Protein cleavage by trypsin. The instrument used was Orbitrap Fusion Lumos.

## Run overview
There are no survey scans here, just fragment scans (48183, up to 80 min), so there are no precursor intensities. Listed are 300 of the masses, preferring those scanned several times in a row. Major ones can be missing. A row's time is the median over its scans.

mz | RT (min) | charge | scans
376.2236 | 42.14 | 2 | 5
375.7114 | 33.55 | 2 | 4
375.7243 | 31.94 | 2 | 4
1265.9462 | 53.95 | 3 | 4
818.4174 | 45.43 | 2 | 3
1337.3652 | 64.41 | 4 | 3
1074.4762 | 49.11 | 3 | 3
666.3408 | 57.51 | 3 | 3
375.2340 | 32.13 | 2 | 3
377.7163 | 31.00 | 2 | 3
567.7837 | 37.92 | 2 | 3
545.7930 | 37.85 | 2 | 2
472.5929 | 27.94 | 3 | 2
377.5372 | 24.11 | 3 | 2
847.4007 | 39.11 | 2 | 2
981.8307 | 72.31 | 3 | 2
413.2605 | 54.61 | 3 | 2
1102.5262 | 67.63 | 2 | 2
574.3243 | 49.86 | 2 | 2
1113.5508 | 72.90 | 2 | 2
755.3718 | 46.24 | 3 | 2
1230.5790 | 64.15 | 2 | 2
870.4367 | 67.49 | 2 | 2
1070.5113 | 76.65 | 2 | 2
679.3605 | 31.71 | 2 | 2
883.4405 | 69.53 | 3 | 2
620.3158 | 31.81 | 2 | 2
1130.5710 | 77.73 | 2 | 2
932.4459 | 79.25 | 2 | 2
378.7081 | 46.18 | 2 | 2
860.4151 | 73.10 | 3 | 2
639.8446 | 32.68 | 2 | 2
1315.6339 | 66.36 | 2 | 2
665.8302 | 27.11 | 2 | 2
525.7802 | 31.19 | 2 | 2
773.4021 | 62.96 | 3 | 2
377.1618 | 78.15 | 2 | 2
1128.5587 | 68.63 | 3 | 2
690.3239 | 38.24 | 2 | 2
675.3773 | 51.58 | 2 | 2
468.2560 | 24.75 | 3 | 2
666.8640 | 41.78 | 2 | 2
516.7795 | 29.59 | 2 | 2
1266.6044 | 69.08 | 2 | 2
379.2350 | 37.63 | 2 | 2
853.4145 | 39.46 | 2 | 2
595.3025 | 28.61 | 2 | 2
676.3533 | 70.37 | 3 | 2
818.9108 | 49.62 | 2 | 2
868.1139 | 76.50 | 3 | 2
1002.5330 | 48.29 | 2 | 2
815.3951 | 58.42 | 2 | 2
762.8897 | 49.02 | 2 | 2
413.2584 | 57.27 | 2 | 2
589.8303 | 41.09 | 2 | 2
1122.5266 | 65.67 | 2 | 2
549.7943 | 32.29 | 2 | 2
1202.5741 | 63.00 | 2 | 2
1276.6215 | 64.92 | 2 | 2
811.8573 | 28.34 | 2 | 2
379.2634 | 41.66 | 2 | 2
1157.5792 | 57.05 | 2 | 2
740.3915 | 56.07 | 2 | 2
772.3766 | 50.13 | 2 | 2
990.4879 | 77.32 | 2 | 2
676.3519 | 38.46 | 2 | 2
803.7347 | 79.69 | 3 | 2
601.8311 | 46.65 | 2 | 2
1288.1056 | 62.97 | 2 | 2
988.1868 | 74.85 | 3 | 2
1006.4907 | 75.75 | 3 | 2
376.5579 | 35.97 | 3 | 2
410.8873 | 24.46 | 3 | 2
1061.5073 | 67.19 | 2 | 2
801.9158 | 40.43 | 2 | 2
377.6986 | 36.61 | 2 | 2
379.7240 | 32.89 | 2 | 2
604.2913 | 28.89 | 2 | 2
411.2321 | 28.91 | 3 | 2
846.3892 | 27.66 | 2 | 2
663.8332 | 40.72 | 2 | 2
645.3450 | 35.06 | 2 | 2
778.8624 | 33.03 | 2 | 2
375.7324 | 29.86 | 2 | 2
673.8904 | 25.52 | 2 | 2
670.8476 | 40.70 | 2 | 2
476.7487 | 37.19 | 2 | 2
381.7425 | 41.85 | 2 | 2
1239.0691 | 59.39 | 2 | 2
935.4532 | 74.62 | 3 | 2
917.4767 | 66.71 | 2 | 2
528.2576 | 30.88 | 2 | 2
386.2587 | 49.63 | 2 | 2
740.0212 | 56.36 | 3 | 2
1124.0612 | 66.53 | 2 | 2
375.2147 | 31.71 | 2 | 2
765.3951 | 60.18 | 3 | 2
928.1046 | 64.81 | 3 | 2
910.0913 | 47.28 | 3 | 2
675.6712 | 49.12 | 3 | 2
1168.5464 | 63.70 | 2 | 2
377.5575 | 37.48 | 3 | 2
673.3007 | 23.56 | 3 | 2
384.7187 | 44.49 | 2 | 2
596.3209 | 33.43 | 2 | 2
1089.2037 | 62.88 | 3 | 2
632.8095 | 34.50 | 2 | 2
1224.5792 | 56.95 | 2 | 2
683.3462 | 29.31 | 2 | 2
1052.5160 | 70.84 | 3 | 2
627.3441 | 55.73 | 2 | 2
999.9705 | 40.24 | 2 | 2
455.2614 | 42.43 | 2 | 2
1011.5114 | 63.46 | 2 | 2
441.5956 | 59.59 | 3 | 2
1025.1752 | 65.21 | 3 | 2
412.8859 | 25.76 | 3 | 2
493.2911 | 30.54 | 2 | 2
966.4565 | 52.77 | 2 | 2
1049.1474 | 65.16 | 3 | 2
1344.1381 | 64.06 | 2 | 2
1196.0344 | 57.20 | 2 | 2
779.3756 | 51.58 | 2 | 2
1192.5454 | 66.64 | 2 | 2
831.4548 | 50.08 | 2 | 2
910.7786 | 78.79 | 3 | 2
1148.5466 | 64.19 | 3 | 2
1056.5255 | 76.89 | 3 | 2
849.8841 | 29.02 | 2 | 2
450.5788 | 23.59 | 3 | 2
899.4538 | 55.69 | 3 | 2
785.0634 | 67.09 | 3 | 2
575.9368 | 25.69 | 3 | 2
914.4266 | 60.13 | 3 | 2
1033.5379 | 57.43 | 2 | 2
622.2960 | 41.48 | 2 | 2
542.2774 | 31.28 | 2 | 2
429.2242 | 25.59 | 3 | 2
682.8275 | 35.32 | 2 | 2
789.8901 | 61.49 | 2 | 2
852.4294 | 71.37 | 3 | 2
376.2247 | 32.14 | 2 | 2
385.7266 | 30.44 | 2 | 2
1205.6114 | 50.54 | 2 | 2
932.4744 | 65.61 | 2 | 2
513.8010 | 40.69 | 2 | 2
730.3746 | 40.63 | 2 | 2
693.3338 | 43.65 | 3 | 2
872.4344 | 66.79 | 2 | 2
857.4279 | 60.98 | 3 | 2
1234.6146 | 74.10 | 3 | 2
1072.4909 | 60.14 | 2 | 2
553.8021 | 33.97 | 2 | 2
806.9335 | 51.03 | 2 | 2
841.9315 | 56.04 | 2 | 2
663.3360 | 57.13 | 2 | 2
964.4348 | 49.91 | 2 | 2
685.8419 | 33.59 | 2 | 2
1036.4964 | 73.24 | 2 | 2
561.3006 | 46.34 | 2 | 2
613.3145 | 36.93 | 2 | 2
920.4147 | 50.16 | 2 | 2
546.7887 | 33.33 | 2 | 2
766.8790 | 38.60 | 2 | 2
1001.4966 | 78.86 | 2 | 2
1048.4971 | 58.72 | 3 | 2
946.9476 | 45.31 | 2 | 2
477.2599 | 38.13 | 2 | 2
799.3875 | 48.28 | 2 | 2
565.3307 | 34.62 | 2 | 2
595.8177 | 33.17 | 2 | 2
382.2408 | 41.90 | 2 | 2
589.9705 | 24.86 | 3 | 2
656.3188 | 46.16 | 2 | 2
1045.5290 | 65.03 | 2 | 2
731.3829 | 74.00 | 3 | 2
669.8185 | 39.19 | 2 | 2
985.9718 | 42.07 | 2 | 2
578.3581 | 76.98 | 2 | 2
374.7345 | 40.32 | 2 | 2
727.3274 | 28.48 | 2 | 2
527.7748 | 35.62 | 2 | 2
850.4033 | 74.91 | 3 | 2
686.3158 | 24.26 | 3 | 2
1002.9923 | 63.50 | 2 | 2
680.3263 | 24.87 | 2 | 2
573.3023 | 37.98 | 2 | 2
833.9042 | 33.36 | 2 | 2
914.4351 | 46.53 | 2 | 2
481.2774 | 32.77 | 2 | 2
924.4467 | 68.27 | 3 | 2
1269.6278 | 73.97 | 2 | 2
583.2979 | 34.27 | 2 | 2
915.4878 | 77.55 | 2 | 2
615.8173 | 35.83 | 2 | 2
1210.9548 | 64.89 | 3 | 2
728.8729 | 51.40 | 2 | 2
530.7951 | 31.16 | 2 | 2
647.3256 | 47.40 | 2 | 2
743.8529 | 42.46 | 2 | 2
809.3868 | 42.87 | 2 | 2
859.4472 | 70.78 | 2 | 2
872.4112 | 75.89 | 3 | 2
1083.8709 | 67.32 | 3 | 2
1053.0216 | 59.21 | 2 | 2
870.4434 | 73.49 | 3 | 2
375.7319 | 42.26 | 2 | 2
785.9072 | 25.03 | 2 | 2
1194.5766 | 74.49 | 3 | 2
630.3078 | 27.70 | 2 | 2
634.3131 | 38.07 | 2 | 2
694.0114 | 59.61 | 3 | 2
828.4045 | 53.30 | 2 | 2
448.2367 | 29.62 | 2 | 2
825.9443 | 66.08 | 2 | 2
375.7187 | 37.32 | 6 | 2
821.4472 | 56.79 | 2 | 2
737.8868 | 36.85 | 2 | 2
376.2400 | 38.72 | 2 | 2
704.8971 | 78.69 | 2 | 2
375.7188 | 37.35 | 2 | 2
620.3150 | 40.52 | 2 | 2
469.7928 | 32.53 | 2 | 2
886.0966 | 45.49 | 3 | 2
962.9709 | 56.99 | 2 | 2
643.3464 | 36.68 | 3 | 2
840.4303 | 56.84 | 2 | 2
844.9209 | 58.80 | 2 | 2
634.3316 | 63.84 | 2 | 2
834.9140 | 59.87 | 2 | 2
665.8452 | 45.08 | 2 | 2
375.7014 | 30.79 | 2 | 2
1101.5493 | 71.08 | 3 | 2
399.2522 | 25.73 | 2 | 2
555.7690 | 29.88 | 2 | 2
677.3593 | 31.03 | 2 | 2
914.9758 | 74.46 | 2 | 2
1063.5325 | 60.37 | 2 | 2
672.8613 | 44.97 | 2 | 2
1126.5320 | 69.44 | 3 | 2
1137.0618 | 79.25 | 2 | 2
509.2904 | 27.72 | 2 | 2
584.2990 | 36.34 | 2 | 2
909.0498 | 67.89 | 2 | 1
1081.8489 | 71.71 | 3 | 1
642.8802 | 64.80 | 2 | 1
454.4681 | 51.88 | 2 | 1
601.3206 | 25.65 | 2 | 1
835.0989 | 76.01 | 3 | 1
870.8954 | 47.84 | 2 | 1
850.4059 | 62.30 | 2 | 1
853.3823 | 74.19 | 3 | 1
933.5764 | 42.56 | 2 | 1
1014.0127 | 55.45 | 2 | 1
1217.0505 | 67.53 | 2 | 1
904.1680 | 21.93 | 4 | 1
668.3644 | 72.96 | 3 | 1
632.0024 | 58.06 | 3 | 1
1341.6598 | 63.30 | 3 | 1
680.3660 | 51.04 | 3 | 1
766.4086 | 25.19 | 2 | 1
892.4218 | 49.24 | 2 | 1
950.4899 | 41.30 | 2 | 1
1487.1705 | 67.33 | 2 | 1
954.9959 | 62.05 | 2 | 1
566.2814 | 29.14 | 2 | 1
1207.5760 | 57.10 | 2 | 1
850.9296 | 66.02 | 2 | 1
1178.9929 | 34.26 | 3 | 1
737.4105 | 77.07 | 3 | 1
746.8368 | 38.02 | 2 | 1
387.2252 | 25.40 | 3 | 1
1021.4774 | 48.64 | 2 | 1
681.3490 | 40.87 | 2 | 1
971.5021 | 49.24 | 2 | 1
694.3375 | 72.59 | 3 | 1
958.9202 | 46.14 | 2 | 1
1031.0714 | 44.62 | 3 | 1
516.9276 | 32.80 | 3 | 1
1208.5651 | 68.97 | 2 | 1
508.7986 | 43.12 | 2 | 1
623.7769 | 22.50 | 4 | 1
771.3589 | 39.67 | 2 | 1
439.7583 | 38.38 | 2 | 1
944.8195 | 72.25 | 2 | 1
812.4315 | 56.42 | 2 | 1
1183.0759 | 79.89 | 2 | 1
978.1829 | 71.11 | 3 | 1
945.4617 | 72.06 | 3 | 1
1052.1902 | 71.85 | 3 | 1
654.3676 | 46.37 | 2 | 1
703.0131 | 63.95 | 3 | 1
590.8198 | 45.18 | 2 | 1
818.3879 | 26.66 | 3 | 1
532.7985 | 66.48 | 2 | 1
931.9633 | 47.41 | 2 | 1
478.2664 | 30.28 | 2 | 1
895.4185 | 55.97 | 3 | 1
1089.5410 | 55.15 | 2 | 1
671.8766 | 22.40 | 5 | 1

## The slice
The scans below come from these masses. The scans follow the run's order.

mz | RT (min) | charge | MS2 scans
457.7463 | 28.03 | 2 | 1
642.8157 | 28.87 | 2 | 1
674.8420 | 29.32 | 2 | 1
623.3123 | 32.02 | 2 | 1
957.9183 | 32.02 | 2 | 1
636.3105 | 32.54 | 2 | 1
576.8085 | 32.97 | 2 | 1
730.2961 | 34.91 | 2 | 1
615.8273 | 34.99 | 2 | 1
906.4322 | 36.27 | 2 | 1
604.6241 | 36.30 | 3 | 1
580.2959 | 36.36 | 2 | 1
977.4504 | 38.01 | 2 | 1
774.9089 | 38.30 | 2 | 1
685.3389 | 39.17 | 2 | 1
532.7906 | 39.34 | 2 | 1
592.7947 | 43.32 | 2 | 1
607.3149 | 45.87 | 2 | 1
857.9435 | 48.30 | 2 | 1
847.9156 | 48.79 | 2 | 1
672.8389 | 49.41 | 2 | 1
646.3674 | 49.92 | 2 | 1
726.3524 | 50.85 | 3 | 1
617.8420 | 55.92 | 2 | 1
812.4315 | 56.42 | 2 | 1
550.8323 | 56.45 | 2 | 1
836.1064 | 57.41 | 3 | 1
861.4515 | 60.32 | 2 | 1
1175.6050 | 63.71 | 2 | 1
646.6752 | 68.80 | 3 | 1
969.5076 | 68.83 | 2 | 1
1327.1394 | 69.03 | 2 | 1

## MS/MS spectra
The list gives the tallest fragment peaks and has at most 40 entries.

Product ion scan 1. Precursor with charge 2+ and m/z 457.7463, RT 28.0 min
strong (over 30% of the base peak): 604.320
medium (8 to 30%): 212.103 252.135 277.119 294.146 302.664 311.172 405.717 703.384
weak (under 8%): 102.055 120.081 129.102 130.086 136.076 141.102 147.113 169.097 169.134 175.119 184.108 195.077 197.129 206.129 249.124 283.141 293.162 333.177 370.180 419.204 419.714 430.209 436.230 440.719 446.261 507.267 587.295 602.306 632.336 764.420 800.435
Annotated peaks:
* 175.119 = y1 +R
* 436.230 = y3 +NF
* 507.267 = y4 +A
* 604.320 = y5 +P
* 302.664 = y5 2+
* 703.384 = y6 +V
* 800.435 = y7 +P
* 212.103 = b2 +NP
* 311.172 = b3 +V
* 419.204 = y3-NH3
* 587.295 = y5-NH3
* 195.077 = b2-NH3
* 293.162 = b3-H2O
* 294.146 = b3-NH3
* 184.108 = a2
* 141.102 = int. PA-CO
* 169.097 = int. PA
* 169.134 = int. PV-CO
* 197.129 = int. PV
* 283.141 = int. PAN
* 430.209 = int. PANF
* 120.081 = imm. F
Leading candidate: NPVPANFR
Estimated probability: 99%
Not ruled out: none

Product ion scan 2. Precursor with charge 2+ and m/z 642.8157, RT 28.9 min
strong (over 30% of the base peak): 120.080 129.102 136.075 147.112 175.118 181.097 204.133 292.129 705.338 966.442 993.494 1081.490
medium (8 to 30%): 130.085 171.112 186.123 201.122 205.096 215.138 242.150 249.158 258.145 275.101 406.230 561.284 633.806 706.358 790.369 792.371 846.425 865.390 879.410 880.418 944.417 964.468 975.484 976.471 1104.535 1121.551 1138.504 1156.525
Annotated peaks:
* 147.112 = y1 +K
* 204.133 = y2 +G
* 846.425 = y7
* 993.494 = y8 +F
* 1121.551 = y9 +Q
* 561.284 = y9 2+
* 292.129 = b2 +YQ
* 1081.490 = b8
* 1138.504 = b9 +G
* 129.102 = y1-H2O
* 130.085 = y1-NH3
* 186.123 = y2-H2O
* 975.484 = y8-H2O
* 976.471 = y8-NH3
* 1104.535 = y9-NH3
* 275.101 = b2-NH3
* 633.806 = precursor-H2O 2+
* 120.080 = imm. F
* 136.075 = imm. Y
Leading candidate: YQFLREEDGK
Estimated probability: 99%
Not ruled out: none

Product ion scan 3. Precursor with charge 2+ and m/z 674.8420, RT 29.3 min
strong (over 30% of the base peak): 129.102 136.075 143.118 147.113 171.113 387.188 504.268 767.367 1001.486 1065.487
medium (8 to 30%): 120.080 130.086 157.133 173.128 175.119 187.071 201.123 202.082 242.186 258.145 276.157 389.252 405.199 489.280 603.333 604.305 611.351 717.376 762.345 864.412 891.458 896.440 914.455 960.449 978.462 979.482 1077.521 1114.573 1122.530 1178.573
Annotated peaks:
* 147.113 = y1 +K
* 276.157 = y2 +E
* 405.199 = y3 +E
* 504.268 = y4 +V
* 603.333 = y5 +V
* 717.376 = y6 +N
* 864.412 = y7 +M[+15.9949]
* 978.462 = y8 +N
* 1065.487 = y9 +S
* 1178.573 = y10 +L
* 171.113 = b2 +VA
* 129.102 = y1-H2O
* 130.086 = y1-NH3
* 258.145 = y2-H2O
* 387.188 = y3-H2O
* 914.455 = y8-CH4SO
* 960.449 = y8-H2O
* 1001.486 = y9-CH4SO
* 1114.573 = y10-CH4SO
* 143.118 = a2
* 173.128 = int. LS-CO
* 201.123 = int. LS
* 202.082 = int. SN
Leading candidate: VALSNM[+15.9949]NVVEEK
Estimated probability: 99%
Not ruled out: none

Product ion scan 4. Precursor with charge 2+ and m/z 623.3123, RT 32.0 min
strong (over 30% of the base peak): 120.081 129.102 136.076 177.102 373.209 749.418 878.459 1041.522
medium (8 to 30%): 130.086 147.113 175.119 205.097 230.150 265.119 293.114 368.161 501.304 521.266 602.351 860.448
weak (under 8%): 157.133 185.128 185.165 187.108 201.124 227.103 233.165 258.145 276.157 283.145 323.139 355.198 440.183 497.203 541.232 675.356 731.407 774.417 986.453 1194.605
Annotated peaks:
* 147.113 = y1 +K
* 276.157 = y2 +E
* 373.209 = y3 +P
* 501.304 = y4 +K
* 602.351 = y5 +T
* 749.418 = y6 +F
* 878.459 = y7 +E
* 1041.522 = y8 +Y
* 521.266 = y8 2+
* 205.097 = b2 +GF
* 368.161 = b3 +Y
* 497.203 = b4 +E
* 129.102 = y1-H2O
* 130.086 = y1-NH3
* 258.145 = y2-H2O
* 355.198 = y3-H2O
* 731.407 = y6-H2O
* 860.448 = y7-H2O
* 177.102 = a2
* 227.103 = int. PE
* 230.150 = int. TK
* 265.119 = int. YE-CO
* 293.114 = int. YE
* 440.183 = int. FYE
* 541.232 = int. YEFT
* 120.081 = imm. F
* 136.076 = imm. Y
Leading candidate: GFYEFTKPEK
Estimated probability: 99%
Not ruled out: none

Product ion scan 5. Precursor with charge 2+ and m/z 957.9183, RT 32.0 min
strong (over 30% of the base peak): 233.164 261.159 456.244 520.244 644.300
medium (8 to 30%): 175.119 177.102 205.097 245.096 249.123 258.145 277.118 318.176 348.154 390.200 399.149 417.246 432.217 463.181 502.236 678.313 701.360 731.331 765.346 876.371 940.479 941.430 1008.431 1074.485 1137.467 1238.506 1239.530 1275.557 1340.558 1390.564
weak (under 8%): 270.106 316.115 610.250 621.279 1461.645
Annotated peaks:
* 520.244 = y4
* 621.279 = y5 +T
* 678.313 = y6 +G
* 765.346 = y7 +S
* 1008.431 = y9 +DQ
* 1137.467 = y10 +E
* 1238.506 = y11 +T
* 261.159 = b2 +IF
* 390.200 = b3 +E
* 258.145 = y2-H2O
* 456.244 = y4-CH4SO
* 502.236 = y4-H2O
* 876.371 = y8-NH3
* 233.164 = a2
* 245.096 = int. PM[+15.9949]
* 249.123 = int. FE-CO
* 277.118 = int. FE
* 316.115 = int. EAD
* 348.154 = int. FEA
* 463.181 = int. FEAD
Leading candidate: IFEADTTEDQSGTPM[+15.9949]EK
Estimated probability: 99%
Not ruled out: none

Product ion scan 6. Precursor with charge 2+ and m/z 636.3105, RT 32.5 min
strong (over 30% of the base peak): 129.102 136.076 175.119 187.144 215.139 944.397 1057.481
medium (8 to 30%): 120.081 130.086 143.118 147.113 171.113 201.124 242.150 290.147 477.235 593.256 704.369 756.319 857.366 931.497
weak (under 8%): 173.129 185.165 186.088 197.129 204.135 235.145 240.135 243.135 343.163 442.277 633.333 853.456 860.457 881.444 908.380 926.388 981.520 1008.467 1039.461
Annotated peaks:
* 175.119 = y1 +R
* 290.147 = y2 +D
* 593.256 = y5 +STD
* 756.319 = y6 +Y
* 857.366 = y7 +T
* 944.397 = y8 +S
* 1057.481 = y9 +I
* 215.139 = b2 +TI
* 926.388 = y8-H2O
* 197.129 = b2-H2O
* 187.144 = a2
* 173.129 = int. IS-CO
* 201.124 = int. IS
* 136.076 = imm. Y
Leading candidate: TIISTYSTDDR
Estimated probability: 99%
Not ruled out: none

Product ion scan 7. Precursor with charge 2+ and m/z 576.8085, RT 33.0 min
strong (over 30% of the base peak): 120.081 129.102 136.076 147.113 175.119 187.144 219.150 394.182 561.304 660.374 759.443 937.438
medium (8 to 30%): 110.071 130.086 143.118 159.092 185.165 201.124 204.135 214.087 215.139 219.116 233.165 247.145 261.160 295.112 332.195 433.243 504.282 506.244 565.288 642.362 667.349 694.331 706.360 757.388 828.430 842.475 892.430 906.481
Annotated peaks:
* 147.113 = y1 +K
* 204.135 = y2 +G
* 332.195 = y4 +GA
* 433.243 = y5 +T
* 504.282 = y6 +A
* 561.304 = y7 +G
* 660.374 = y8 +V
* 759.443 = y9 +V
* 906.481 = y10 +M[+15.9949]
* 247.145 = b2 +VF
* 394.182 = b3 +M[+15.9949]
* 129.102 = y1-H2O
* 130.086 = y1-NH3
* 642.362 = y8-H2O
* 842.475 = y10-CH4SO
* 219.150 = a2
* 120.081 = imm. F
Leading candidate: VFM[+15.9949]VVGATGAGK
Estimated probability: 99%
Not ruled out: none

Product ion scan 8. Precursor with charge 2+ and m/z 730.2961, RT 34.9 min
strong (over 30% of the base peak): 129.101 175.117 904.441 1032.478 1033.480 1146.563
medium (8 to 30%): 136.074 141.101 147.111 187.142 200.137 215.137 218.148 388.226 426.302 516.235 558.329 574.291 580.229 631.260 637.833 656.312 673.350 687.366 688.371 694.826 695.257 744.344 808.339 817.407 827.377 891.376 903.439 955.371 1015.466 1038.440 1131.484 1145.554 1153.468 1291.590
Annotated peaks:
* 175.117 = y1 +R
* 580.229 = y4 +EM[+15.9949]E
* 695.257 = y5 +D
* 808.339 = y6 +L
* 955.371 = y7 +M[+15.9949]
* 516.235 = y4-CH4SO
* 631.260 = y5-CH4SO
* 744.344 = y6-CH4SO
* 891.376 = y7-CH4SO
* 1038.440 = y8-CH4SO
* 1153.468 = y9-CH4SO
Leading candidate: GANDFM[+15.9949]LDEM[+15.9949]ER
Estimated probability: 90%
Not ruled out: none

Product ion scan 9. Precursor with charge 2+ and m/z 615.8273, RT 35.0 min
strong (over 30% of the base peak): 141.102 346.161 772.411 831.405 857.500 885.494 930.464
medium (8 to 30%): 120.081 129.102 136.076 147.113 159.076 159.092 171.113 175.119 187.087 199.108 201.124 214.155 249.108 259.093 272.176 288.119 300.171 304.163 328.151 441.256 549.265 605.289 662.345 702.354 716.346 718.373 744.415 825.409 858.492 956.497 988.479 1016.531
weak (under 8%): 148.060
Annotated peaks:
* 148.060 = y1 +E
* 249.108 = y2 +T
* 346.161 = y3 +P
* 171.113 = b2 +LG
* 441.256 = b4 +NR
* 772.411 = b7 +PAY
* 885.494 = b8 +L
* 328.151 = y3-H2O
* 744.415 = a7
* 857.500 = a8
* 136.076 = imm. Y
Leading candidate: LGNRPAYLPTE
Estimated probability: 99%
Not ruled out: none

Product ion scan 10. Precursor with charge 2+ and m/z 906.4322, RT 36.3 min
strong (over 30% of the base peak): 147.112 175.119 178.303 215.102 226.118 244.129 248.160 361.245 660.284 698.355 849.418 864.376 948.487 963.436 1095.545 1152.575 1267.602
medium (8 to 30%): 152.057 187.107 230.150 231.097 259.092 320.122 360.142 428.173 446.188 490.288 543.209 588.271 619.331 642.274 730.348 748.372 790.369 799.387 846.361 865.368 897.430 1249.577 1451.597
Annotated peaks:
* 147.112 = y1 +K
* 248.160 = y2 +T
* 361.245 = y3 +L
* 490.288 = y4 +E
* 619.331 = y5 +E
* 748.372 = y6 +E
* 849.418 = y7 +T
* 948.487 = y8 +V
* 1095.545 = y9 +F
* 1152.575 = y10 +G
* 1267.602 = y11 +D
* 698.355 = y12 2+ +K
* 799.387 = y14 2+ +SD
* 215.102 = b2 +VD
* 660.284 = b6
* 864.376 = b8 +GF
* 963.436 = b9 +V
* 230.150 = y2-H2O
* 790.369 = y14-H2O 2+
* 642.274 = b6-H2O
* 846.361 = b8-H2O
* 588.271 = b11-H2O 2+
* 187.107 = a2
* 897.430 = precursor-H2O 2+
* 231.097 = int. TE
* 244.129 = int. DK
* 259.092 = int. EE
* 320.122 = int. DGF
* 360.142 = int. TEE
* 446.188 = int. DSDK
Leading candidate: VDSDKDGFVTEEELTK
Estimated probability: 99%
Not ruled out: none

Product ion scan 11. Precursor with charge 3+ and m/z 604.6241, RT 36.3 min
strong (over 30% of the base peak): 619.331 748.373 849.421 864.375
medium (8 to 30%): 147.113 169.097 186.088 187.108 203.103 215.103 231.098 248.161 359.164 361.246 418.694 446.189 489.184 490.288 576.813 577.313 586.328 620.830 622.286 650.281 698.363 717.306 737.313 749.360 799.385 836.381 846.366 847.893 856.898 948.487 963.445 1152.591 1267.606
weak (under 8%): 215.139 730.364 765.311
Same neutral mass as scan 10, in a different charge state and at about the same time. The peaks in common include that scan's y4, y5, y6, y7, y8, y10, y11 and y14 2+.
Annotated peaks:
* 147.113 = y1 +K
* 248.161 = y2 +T
* 361.246 = y3 +L
* 490.288 = y4 +E
* 619.331 = y5 +E
* 748.373 = y6 +E
* 849.421 = y7 +T
* 948.487 = y8 +V
* 1152.591 = y10 +GF
* 1267.606 = y11 +D
* 799.385 = y14 2+ +SDK
* 856.898 = y15 2+ +D
* 215.103 = b2 +VD
* 717.306 = b7
* 864.375 = b8 +F
* 963.445 = b9 +V
* 730.364 = y6-H2O
* 847.893 = y15-H2O 2+
* 846.366 = b8-H2O
* 187.108 = a2
* 836.381 = a8
* 203.103 = int. TE-CO
* 215.139 = int. LT
* 231.098 = int. TE
* 446.189 = int. DSDK
* 489.184 = int. TEEE
Leading candidate: VDSDKDGFVTEEELTK
Estimated probability: 99%
Not ruled out: none

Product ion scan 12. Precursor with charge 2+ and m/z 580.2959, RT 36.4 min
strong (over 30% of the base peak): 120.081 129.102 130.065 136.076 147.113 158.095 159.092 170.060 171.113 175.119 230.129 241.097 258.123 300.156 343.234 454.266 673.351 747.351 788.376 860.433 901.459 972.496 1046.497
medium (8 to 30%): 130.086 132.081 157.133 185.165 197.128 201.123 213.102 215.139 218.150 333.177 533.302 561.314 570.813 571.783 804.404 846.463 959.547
Annotated peaks:
* 147.113 = y1 +K
* 218.150 = y2 +A
* 333.177 = y3 +D
* 747.351 = y7
* 860.433 = y8 +I
* 1046.497 = y10 +GE
* 171.113 = b2 +LG
* 300.156 = b3 +E
* 129.102 = y1-H2O
* 130.086 = y1-NH3
* 201.123 = y2-NH3
* 571.783 = precursor-NH3 2+
Leading candidate: LGEIGDEIDAK
Estimated probability: 99%
Not ruled out: none

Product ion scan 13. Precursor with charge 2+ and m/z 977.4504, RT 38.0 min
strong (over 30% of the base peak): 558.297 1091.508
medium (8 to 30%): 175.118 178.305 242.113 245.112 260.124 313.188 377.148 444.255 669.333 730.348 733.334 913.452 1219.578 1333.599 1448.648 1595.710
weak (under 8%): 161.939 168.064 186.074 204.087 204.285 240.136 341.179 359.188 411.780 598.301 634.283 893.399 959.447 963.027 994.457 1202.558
Annotated peaks:
* 175.118 = y1 +R
* 444.255 = y4 +PTA
* 558.297 = y5 +N
* 730.348 = y7 +GD
* 893.399 = y8 +Y
* 994.457 = y9 +T
* 1091.508 = y10 +P
* 1219.578 = y11 +Q
* 1333.599 = y12 +N
* 1448.648 = y13 +D
* 1595.710 = y14 +F
* 260.124 = b3 +TGT
* 359.188 = b4 +V
* 1202.558 = y11-NH3
* 242.113 = b3-H2O
* 341.179 = b4-H2O
Leading candidate: TGTVFDNQPTYGDNPTAR
Estimated probability: 99%
Not ruled out: none

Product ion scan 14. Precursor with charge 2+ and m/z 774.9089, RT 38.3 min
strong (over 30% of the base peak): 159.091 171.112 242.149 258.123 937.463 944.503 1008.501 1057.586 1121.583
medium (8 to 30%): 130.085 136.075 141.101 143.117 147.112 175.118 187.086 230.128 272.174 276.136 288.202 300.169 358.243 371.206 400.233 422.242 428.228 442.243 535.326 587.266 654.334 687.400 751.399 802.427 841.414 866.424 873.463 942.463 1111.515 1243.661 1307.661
Annotated peaks: no assignments
Leading candidate: unknown

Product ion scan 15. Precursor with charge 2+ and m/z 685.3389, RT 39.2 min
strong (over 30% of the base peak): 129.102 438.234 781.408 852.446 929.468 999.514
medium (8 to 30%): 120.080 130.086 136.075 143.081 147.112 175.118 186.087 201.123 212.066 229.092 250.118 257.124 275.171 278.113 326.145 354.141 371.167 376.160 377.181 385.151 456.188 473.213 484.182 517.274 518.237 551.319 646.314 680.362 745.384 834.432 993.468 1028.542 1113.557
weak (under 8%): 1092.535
Annotated peaks:
* 147.112 = y1 +K
* 275.171 = y3 +GA
* 438.234 = y4 +Y
* 551.319 = y5 +I
* 680.362 = y6 +E
* 781.408 = y7 +T
* 852.446 = y8 +A
* 999.514 = y9 +F
* 1113.557 = y10 +N
* 143.081 = b2 +AA
* 257.124 = b3 +N
* 371.167 = b4 +N
* 518.237 = b5 +F
* 129.102 = y1-H2O
* 130.086 = y1-NH3
* 201.123 = y2-NH3
* 834.432 = y8-H2O
* 354.141 = b4-NH3
* 186.087 = int. AN
* 229.092 = int. NN
* 376.160 = int. NNF
* 120.080 = imm. F
* 136.075 = imm. Y
Leading candidate: AANNFATEIYGAK
Estimated probability: 99%
Not ruled out: none

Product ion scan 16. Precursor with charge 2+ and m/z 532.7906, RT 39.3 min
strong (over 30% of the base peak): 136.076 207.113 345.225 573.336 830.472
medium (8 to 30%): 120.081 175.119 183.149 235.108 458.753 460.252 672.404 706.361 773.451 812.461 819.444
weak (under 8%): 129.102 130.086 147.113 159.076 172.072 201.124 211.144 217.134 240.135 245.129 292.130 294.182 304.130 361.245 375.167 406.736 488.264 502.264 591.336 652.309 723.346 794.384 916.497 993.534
Annotated peaks: no assignments
Leading candidate: no reliable match

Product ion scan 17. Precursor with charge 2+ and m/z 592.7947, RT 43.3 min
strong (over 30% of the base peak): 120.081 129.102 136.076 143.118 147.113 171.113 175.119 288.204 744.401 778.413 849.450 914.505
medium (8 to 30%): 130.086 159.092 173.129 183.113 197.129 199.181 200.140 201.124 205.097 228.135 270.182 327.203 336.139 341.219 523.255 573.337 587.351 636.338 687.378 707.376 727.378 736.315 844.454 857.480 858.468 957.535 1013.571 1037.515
Annotated peaks:
* 147.113 = y1 +K
* 523.255 = y5
* 636.338 = y6 +L
* 707.376 = y7 +A
* 778.413 = y8 +A
* 849.450 = y9 +A
* 1037.515 = y11 +GM
* 205.097 = b2 +FG
* 336.139 = b3 +M
* 129.102 = y1-H2O
* 130.086 = y1-NH3
* 327.203 = int. AAAL
* 120.081 = imm. F
Leading candidate: FGMAAALSGTMK
Estimated probability: 99%
Not ruled out: none

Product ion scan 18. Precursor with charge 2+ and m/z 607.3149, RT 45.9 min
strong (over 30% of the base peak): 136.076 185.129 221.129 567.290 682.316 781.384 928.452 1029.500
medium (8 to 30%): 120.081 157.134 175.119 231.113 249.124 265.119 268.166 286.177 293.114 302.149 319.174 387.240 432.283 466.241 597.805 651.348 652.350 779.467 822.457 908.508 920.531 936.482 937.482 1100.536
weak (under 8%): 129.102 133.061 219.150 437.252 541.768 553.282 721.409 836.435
Annotated peaks:
* 175.119 = y1 +R
* 319.174 = y3 +GS
* 466.241 = y4 +F
* 567.290 = y5 +T
* 682.316 = y6 +D
* 781.384 = y7 +V
* 928.452 = y8 +F
* 1029.500 = y9 +T
* 1100.536 = y10 +A
* 185.129 = b2 +LA
* 286.177 = b3 +T
* 302.149 = y3-NH3
* 541.768 = y10-H2O 2+
* 268.166 = b3-H2O
* 157.134 = a2
* 221.129 = int. TF-CO
* 231.113 = int. TF-H2O
* 249.124 = int. TF
* 120.081 = imm. F
Leading candidate: LATFVDTFGSR
Estimated probability: 99%
Not ruled out: none

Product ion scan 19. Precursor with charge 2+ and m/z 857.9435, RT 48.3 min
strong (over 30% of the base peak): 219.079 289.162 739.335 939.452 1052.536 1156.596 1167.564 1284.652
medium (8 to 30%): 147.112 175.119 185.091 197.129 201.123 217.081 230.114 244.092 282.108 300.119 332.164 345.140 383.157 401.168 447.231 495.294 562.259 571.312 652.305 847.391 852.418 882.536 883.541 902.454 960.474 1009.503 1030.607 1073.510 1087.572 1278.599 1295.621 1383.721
Annotated peaks:
* 175.119 = y1 +R
* 447.231 = y5
* 562.259 = y6 +D
* 847.391 = y9 +GLN[+0.9840]
* 960.474 = y10 +I
* 1156.596 = y12 +PV
* 1284.652 = y14 +GA
* 1383.721 = y15 +V
* 219.079 = b2 +AM[+15.9949]
* 332.164 = b3 +L
* 495.294 = b6-CH4SO
* 401.168 = int. GLN[+0.9840]D
Leading candidate: AM[+15.9949]LVGAPVIGLN[+0.9840]DSGGAR
Estimated probability: 95%
Not ruled out: none

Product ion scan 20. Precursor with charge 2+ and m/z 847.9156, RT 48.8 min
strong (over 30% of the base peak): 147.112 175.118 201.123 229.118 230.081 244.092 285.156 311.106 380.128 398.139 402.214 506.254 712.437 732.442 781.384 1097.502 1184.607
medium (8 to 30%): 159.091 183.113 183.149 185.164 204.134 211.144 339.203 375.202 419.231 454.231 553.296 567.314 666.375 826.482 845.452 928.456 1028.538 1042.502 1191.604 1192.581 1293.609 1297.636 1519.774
Annotated peaks:
* 147.112 = y1 +K
* 845.452 = y7
* 1184.607 = y10 +PNQ
* 311.106 = b2 +YM[+15.9949]
* 398.139 = b3 +S
* 380.128 = b3-H2O
* 159.091 = imm. W
Leading candidate: YM[+15.9949]SLPNQAWDNIVK
Estimated probability: 75%
Not ruled out: none

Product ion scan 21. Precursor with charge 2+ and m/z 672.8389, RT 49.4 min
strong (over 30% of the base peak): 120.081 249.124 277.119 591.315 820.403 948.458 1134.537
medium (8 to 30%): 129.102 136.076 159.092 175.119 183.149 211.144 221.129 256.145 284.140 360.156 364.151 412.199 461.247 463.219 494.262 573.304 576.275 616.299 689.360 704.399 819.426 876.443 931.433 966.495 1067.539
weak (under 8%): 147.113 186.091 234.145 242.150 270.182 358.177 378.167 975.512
Annotated peaks:
* 175.119 = y1 +R
* 461.247 = y5
* 576.275 = y6 +D
* 689.360 = y7 +I
* 820.403 = y8 +M
* 948.458 = y9 +Q
* 1134.537 = y10 +W
* 616.299 = y11 2+ +P
* 211.144 = b2 +LP
* 931.433 = y9-NH3
* 183.149 = a2
* 412.199 = int. PWQ
* 159.092 = imm. W
Leading candidate: LPWQMIDSAAGR
Estimated probability: 99%
Not ruled out: none

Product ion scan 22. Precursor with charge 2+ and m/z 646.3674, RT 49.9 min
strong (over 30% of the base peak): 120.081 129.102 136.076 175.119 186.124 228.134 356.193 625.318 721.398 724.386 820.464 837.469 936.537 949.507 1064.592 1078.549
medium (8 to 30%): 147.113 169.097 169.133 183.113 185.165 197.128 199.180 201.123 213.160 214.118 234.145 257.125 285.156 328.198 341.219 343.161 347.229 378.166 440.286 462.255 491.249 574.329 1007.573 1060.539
Annotated peaks:
* 147.113 = y1 +K
* 234.145 = y2 +S
* 347.229 = y3 +L
* 462.255 = y4 +D
* 625.318 = y5 +Y
* 724.386 = y6 +V
* 837.469 = y7 +L
* 936.537 = y8 +V
* 1007.573 = y9 +A
* 1064.592 = y10 +G
* 228.134 = b3 +GAV
* 285.156 = b4 +G
* 356.193 = b5 +A
* 129.102 = y1-H2O
* 328.198 = a5
* 183.113 = int. LS-H2O
* 185.165 = int. VL-CO
* 201.123 = int. LS
* 213.160 = int. VL
* 341.219 = int. GAVL
* 378.166 = int. VYD
* 491.249 = int. LVYD
* 136.076 = imm. Y
Leading candidate: GAVGAVLVYDLSK
Estimated probability: 99%
Not ruled out: none

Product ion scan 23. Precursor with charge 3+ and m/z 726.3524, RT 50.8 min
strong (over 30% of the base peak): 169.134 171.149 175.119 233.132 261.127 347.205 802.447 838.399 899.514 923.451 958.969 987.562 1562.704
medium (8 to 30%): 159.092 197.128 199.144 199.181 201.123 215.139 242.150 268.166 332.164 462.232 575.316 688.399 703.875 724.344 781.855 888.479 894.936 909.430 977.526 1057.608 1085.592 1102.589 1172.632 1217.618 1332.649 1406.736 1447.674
Annotated peaks:
* 175.119 = y1 +R
* 347.205 = y3 +AT
* 462.232 = y4 +D
* 575.316 = y5 +L
* 688.399 = y6 +L
* 802.447 = y7 +N
* 987.562 = y9 +GK
* 1102.589 = y10 +D
* 1217.618 = y11 +D
* 1332.649 = y12 +D
* 1447.674 = y13 +D
* 724.344 = y13 2+
* 1562.704 = y14 +D
* 781.855 = y14 2+
* 838.399 = y15 2+ +L
* 894.936 = y16 2+ +L
* 923.451 = y17 2+ +G
* 958.969 = y18 2+ +A
* 261.127 = b2 +M[+15.9949]I
* 332.164 = b3 +A
* 197.128 = b2-CH4SO
* 268.166 = b3-CH4SO
* 233.132 = a2
* 242.150 = int. IAG
Leading candidate: M[+15.9949]IAGLLDDDDDGKNLLDATR
Estimated probability: 99%
Not ruled out: none

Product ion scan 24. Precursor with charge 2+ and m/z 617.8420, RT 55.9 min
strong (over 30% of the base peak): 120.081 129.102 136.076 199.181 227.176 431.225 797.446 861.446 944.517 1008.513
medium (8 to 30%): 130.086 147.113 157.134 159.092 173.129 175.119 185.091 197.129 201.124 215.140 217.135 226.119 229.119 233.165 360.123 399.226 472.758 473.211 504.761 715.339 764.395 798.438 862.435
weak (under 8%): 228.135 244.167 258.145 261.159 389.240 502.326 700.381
Annotated peaks:
* 147.113 = y1 +K
* 389.240 = y3 +LE
* 502.326 = y4 +L
* 764.395 = y6 +M[+15.9949]D
* 861.446 = y7 +P
* 431.225 = y7 2+
* 1008.513 = y8 +F
* 504.761 = y8 2+
* 227.176 = b2 +LI
* 129.102 = y1-H2O
* 130.086 = y1-NH3
* 258.145 = y2-H2O
* 797.446 = y7-CH4SO
* 399.226 = y7-CH4SO 2+
* 944.517 = y8-CH4SO
* 472.758 = y8-CH4SO 2+
* 715.339 = b6-H2O
* 199.181 = a2
* 201.124 = int. DL-CO
* 229.119 = int. DL
* 233.165 = int. IF-CO
* 261.159 = int. IF
* 360.123 = int. PM[+15.9949]D
* 473.211 = int. PM[+15.9949]DL
* 120.081 = imm. F
Leading candidate: LIFPM[+15.9949]DLLEK
Estimated probability: 99%
Not ruled out: none

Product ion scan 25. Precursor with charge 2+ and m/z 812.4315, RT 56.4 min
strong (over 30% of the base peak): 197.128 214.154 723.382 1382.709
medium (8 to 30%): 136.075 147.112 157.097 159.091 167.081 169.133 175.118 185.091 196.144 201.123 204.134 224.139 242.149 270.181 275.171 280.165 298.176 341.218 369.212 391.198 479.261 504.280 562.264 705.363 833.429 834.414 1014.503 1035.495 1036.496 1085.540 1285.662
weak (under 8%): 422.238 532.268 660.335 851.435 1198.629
Annotated peaks:
* 147.112 = y1 +K
* 204.134 = y2 +G
* 275.171 = y3 +A
* 422.238 = y4 +F
* 479.261 = y5 +G
* 723.382 = y7 +PF
* 851.435 = y8 +Q
* 1014.503 = y9 +Y
* 1085.540 = y10 +A
* 1198.629 = y11 +L
* 1285.662 = y12 +S
* 1382.709 = y13 +P
* 242.149 = b2 +QL
* 834.414 = y8-NH3
* 224.139 = b2-H2O
* 214.154 = a2
* 157.097 = int. PS-CO
* 167.081 = int. PS-H2O
* 185.091 = int. PS
* 201.123 = int. SL
* 280.165 = int. LPS-H2O
* 298.176 = int. LPS
* 369.212 = int. PSLA
* 660.335 = int. PSLAYQ
* 136.075 = imm. Y
Leading candidate: QLPSLAYQPFGFAGK
Estimated probability: 99%
Not ruled out: none

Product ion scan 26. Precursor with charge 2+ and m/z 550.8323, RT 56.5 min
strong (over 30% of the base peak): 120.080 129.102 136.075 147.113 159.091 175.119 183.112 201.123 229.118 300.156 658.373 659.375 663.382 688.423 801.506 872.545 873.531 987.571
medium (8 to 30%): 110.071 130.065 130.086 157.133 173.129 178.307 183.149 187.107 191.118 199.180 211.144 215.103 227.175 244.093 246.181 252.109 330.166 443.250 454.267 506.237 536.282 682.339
Annotated peaks:
* 147.113 = y1 +K
* 246.181 = y2 +V
* 688.423 = y6
* 801.506 = y7 +L
* 872.545 = y8 +A
* 987.571 = y9 +D
* 229.118 = b2 +LD
* 300.156 = b3 +A
* 129.102 = y1-H2O
* 130.086 = y1-NH3
* 201.123 = a2
* 199.180 = int. LL-CO
* 227.175 = int. LL
* 330.166 = int. LTD
* 443.250 = int. LTDL
Leading candidate: LDALTDLLVK
Estimated probability: 99%
Not ruled out: none

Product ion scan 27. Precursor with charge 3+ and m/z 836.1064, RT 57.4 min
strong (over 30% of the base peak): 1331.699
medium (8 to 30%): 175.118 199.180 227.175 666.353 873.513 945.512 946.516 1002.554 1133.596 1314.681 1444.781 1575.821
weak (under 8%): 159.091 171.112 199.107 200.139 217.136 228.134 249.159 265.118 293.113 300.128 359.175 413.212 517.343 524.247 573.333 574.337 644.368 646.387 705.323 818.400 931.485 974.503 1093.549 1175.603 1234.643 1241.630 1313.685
Annotated peaks:
* 175.118 = y1 +R
* 517.343 = y4 +VTK[+14.0157]
* 646.387 = y5 +E
* 873.513 = y7 +NL
* 1002.554 = y8 +E
* 1133.596 = y9 +M
* 1234.643 = y10 +T
* 1331.699 = y11 +P
* 666.353 = y11 2+
* 1444.781 = y12 +I
* 1575.821 = y13 +M
* 227.175 = b2 +IL
* 818.400 = b7
* 931.485 = b8 +I
* 1175.603 = b10 +MI
* 1313.685 = y11-H2O
* 199.180 = a2
* 171.112 = int. PT-CO
* 199.107 = int. PT
* 200.139 = int. NI-CO
* 228.134 = int. NI
* 265.118 = int. YE-CO
* 293.113 = int. YE
* 300.128 = int. GQN
* 359.175 = int. NIM
* 413.212 = int. GQNI
Leading candidate: ILYEGQNIMIPTMENLEVTK[+14.0157]R
Estimated probability: 80%
Not ruled out: ILYEGQNIMIPTMENLE[+14.0157]VTKR - 5%

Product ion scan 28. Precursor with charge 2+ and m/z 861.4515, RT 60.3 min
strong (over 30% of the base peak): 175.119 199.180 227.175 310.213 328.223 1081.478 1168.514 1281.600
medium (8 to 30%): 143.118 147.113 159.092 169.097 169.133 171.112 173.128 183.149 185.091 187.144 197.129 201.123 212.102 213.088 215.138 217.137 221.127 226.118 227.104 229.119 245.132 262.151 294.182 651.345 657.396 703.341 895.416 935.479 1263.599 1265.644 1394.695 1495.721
Annotated peaks:
* 175.119 = y1 +R
* 262.151 = y2 +S
* 651.345 = y5 +FEL
* 895.416 = y7 +ED
* 1081.478 = y9 +GE
* 1168.514 = y10 +S
* 1281.600 = y11 +L
* 1495.721 = y13 +TL
* 227.175 = b2 +LL
* 328.223 = b3 +T
* 310.213 = b3-H2O
* 199.180 = a2
* 173.128 = int. LS-CO
* 187.144 = int. LT-CO
* 197.129 = int. LT-H2O
* 201.123 = int. LS
* 215.138 = int. LT
Leading candidate: LLTLLSGEEDFELSR
Estimated probability: 99%
Not ruled out: none

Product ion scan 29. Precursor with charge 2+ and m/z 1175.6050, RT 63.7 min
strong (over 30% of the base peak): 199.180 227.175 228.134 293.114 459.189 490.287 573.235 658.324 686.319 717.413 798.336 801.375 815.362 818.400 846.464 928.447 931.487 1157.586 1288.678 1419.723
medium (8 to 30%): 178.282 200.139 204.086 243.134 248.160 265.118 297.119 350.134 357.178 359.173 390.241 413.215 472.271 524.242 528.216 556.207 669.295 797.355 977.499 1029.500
Annotated peaks:
* 248.160 = y2 +TK
* 490.287 = y4 +E[+14.0157]V
* 717.413 = y6 +NL
* 846.464 = y7 +E
* 977.499 = y8 +M
* 1288.678 = y11 +IPT
* 1419.723 = y12 +M
* 227.175 = b2 +IL
* 390.241 = b3 +Y
* 818.400 = b7
* 931.487 = b8 +I
* 472.271 = y4-H2O
* 801.375 = b7-NH3
* 199.180 = a2
* 200.139 = int. NI-CO
* 228.134 = int. NI
* 243.134 = int. E[+14.0157]V
* 265.118 = int. YE-CO
* 293.114 = int. YE
* 350.134 = int. YEG
* 357.178 = int. ENL
* 359.173 = int. NIM
* 413.215 = int. GQNI
* 459.189 = int. PTME
* 573.235 = int. PTMEN
* 686.319 = int. PTMENL
Leading candidate: ILYEGQNIMIPTMENLE[+14.0157]VTK
Estimated probability: 85%
Not ruled out: none

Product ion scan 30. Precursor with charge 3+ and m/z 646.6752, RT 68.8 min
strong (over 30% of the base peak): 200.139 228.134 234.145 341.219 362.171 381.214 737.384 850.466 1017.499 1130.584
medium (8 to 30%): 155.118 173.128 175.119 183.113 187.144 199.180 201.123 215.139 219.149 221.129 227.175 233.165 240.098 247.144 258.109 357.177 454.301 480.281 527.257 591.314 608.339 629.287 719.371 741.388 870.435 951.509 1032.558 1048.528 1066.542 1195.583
Annotated peaks:
* 234.145 = y2 +SK
* 381.214 = y3 +F
* 480.281 = y4 +V
* 608.339 = y5 +Q
* 737.384 = y6 +E
* 850.466 = y7 +I
* 951.509 = y8 +T
* 1066.542 = y9 +D
* 1195.583 = y10 +E
* 228.134 = b2 +NL
* 341.219 = b3 +L
* 454.301 = b4 +L
* 591.314 = y5-NH3
* 719.371 = y6-H2O
* 1048.528 = y9-H2O
* 200.139 = a2
* 173.128 = int. LS-CO
* 183.113 = int. LS-H2O
* 187.144 = int. TI-CO
* 199.180 = int. LL-CO
* 201.123 = int. LS
* 215.139 = int. TI
* 219.149 = int. VF-CO
* 227.175 = int. LL
* 240.098 = int. EQ-H2O
* 247.144 = int. VF
* 258.109 = int. EQ
* 357.177 = int. EQV
Leading candidate: NLLLSTTEDTIEQVFSK
Estimated probability: 99%
Not ruled out: none

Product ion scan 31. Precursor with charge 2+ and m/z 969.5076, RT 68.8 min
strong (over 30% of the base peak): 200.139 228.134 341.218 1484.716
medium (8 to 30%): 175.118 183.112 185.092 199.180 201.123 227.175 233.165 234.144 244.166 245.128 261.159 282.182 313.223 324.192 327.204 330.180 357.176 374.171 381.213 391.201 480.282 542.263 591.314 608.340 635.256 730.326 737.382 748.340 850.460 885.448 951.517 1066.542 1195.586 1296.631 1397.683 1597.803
The same neutral mass as scan 30, in a different charge state and at about the same time. The peaks in common include that scan's y3, y4, y5, y6, y7, y8, y9 and y10.
Annotated peaks:
* 234.144 = y2 +SK
* 381.213 = y3 +F
* 480.282 = y4 +V
* 608.340 = y5 +Q
* 737.382 = y6 +E
* 850.460 = y7 +I
* 951.517 = y8 +T
* 1066.542 = y9 +D
* 1195.586 = y10 +E
* 1296.631 = y11 +T
* 1397.683 = y12 +T
* 1484.716 = y13 +S
* 1597.803 = y14 +L
* 228.134 = b2 +NL
* 341.218 = b3 +L
* 591.314 = y5-NH3
* 324.192 = b3-NH3
* 200.139 = a2
* 313.223 = a3
* 183.112 = int. LS-H2O
* 199.180 = int. LL-CO
* 201.123 = int. LS
* 227.175 = int. LL
* 357.176 = int. EQV
Leading candidate: NLLLSTTEDTIEQVFSK
Estimated probability: 99%
Not ruled out: none

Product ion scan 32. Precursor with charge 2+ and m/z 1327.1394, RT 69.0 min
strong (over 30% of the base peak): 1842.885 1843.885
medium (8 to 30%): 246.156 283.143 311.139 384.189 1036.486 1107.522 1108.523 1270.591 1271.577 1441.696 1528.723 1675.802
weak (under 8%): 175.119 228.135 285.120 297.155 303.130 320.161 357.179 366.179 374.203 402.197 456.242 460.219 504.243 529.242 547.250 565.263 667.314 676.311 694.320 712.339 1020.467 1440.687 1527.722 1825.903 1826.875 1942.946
Annotated peaks:
* 175.119 = y1 +R
* 246.156 = y2 +A
* 1036.486 = y8
* 1107.522 = y9 +A
* 1440.687 = y12 +GLY
* 1527.722 = y13 +S
* 1842.885 = y16 +PAF
* 303.130 = b4
* 402.197 = b5 +V
* 565.263 = b6 +Y
* 285.120 = b4-H2O
* 384.189 = b5-H2O
* 547.250 = b6-H2O
* 694.320 = b7-H2O
* 374.203 = a5
* 228.135 = int. AGV
* 283.143 = int. YF-CO
* 311.139 = int. YF
* 320.161 = int. GVY
* 460.219 = int. PAFSG
* 676.311 = int. PYWQT
* 1108.523 = y9 isotope
Leading candidate: SSAGVYFVPAFSGLYAPYWQTDAR
Estimated probability: 99%
Not ruled out: none

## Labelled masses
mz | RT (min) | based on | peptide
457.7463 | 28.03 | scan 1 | NPVPANFR
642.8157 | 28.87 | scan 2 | YQFLREEDGK
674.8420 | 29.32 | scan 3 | VALSNM[+15.9949]NVVEEK
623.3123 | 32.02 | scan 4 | GFYEFTKPEK
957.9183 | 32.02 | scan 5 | IFEADTTEDQSGTPM[+15.9949]EK
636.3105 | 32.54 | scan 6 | TIISTYSTDDR
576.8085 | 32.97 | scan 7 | VFM[+15.9949]VVGATGAGK
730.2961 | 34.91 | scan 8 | GANDFM[+15.9949]LDEM[+15.9949]ER
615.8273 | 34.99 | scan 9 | LGNRPAYLPTE
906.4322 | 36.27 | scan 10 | VDSDKDGFVTEEELTK
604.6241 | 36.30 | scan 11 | VDSDKDGFVTEEELTK
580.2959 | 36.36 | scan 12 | LGEIGDEIDAK
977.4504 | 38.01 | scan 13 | TGTVFDNQPTYGDNPTAR
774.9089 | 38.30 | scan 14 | unknown
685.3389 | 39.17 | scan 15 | AANNFATEIYGAK
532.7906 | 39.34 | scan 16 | unknown
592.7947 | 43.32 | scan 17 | FGMAAALSGTMK
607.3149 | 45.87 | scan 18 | LATFVDTFGSR
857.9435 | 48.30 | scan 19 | AM[+15.9949]LVGAPVIGLN[+0.9840]DSGGAR
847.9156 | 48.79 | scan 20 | YM[+15.9949]SLPNQAWDNIVK (uncertain)
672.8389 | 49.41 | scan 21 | LPWQMIDSAAGR
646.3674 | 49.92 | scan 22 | GAVGAVLVYDLSK
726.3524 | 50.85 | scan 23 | M[+15.9949]IAGLLDDDDDGKNLLDATR
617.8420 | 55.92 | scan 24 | LIFPM[+15.9949]DLLEK
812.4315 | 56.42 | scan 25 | QLPSLAYQPFGFAGK
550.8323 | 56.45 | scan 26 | LDALTDLLVK
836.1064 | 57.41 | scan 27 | ILYEGQNIMIPTMENLEVTK[+14.0157]R (site uncertain)
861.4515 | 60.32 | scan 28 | LLTLLSGEEDFELSR
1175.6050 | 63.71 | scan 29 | ILYEGQNIMIPTMENLE[+14.0157]VTK
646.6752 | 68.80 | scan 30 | NLLLSTTEDTIEQVFSK
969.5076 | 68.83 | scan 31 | NLLLSTTEDTIEQVFSK
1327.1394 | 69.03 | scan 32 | SSAGVYFVPAFSGLYAPYWQTDAR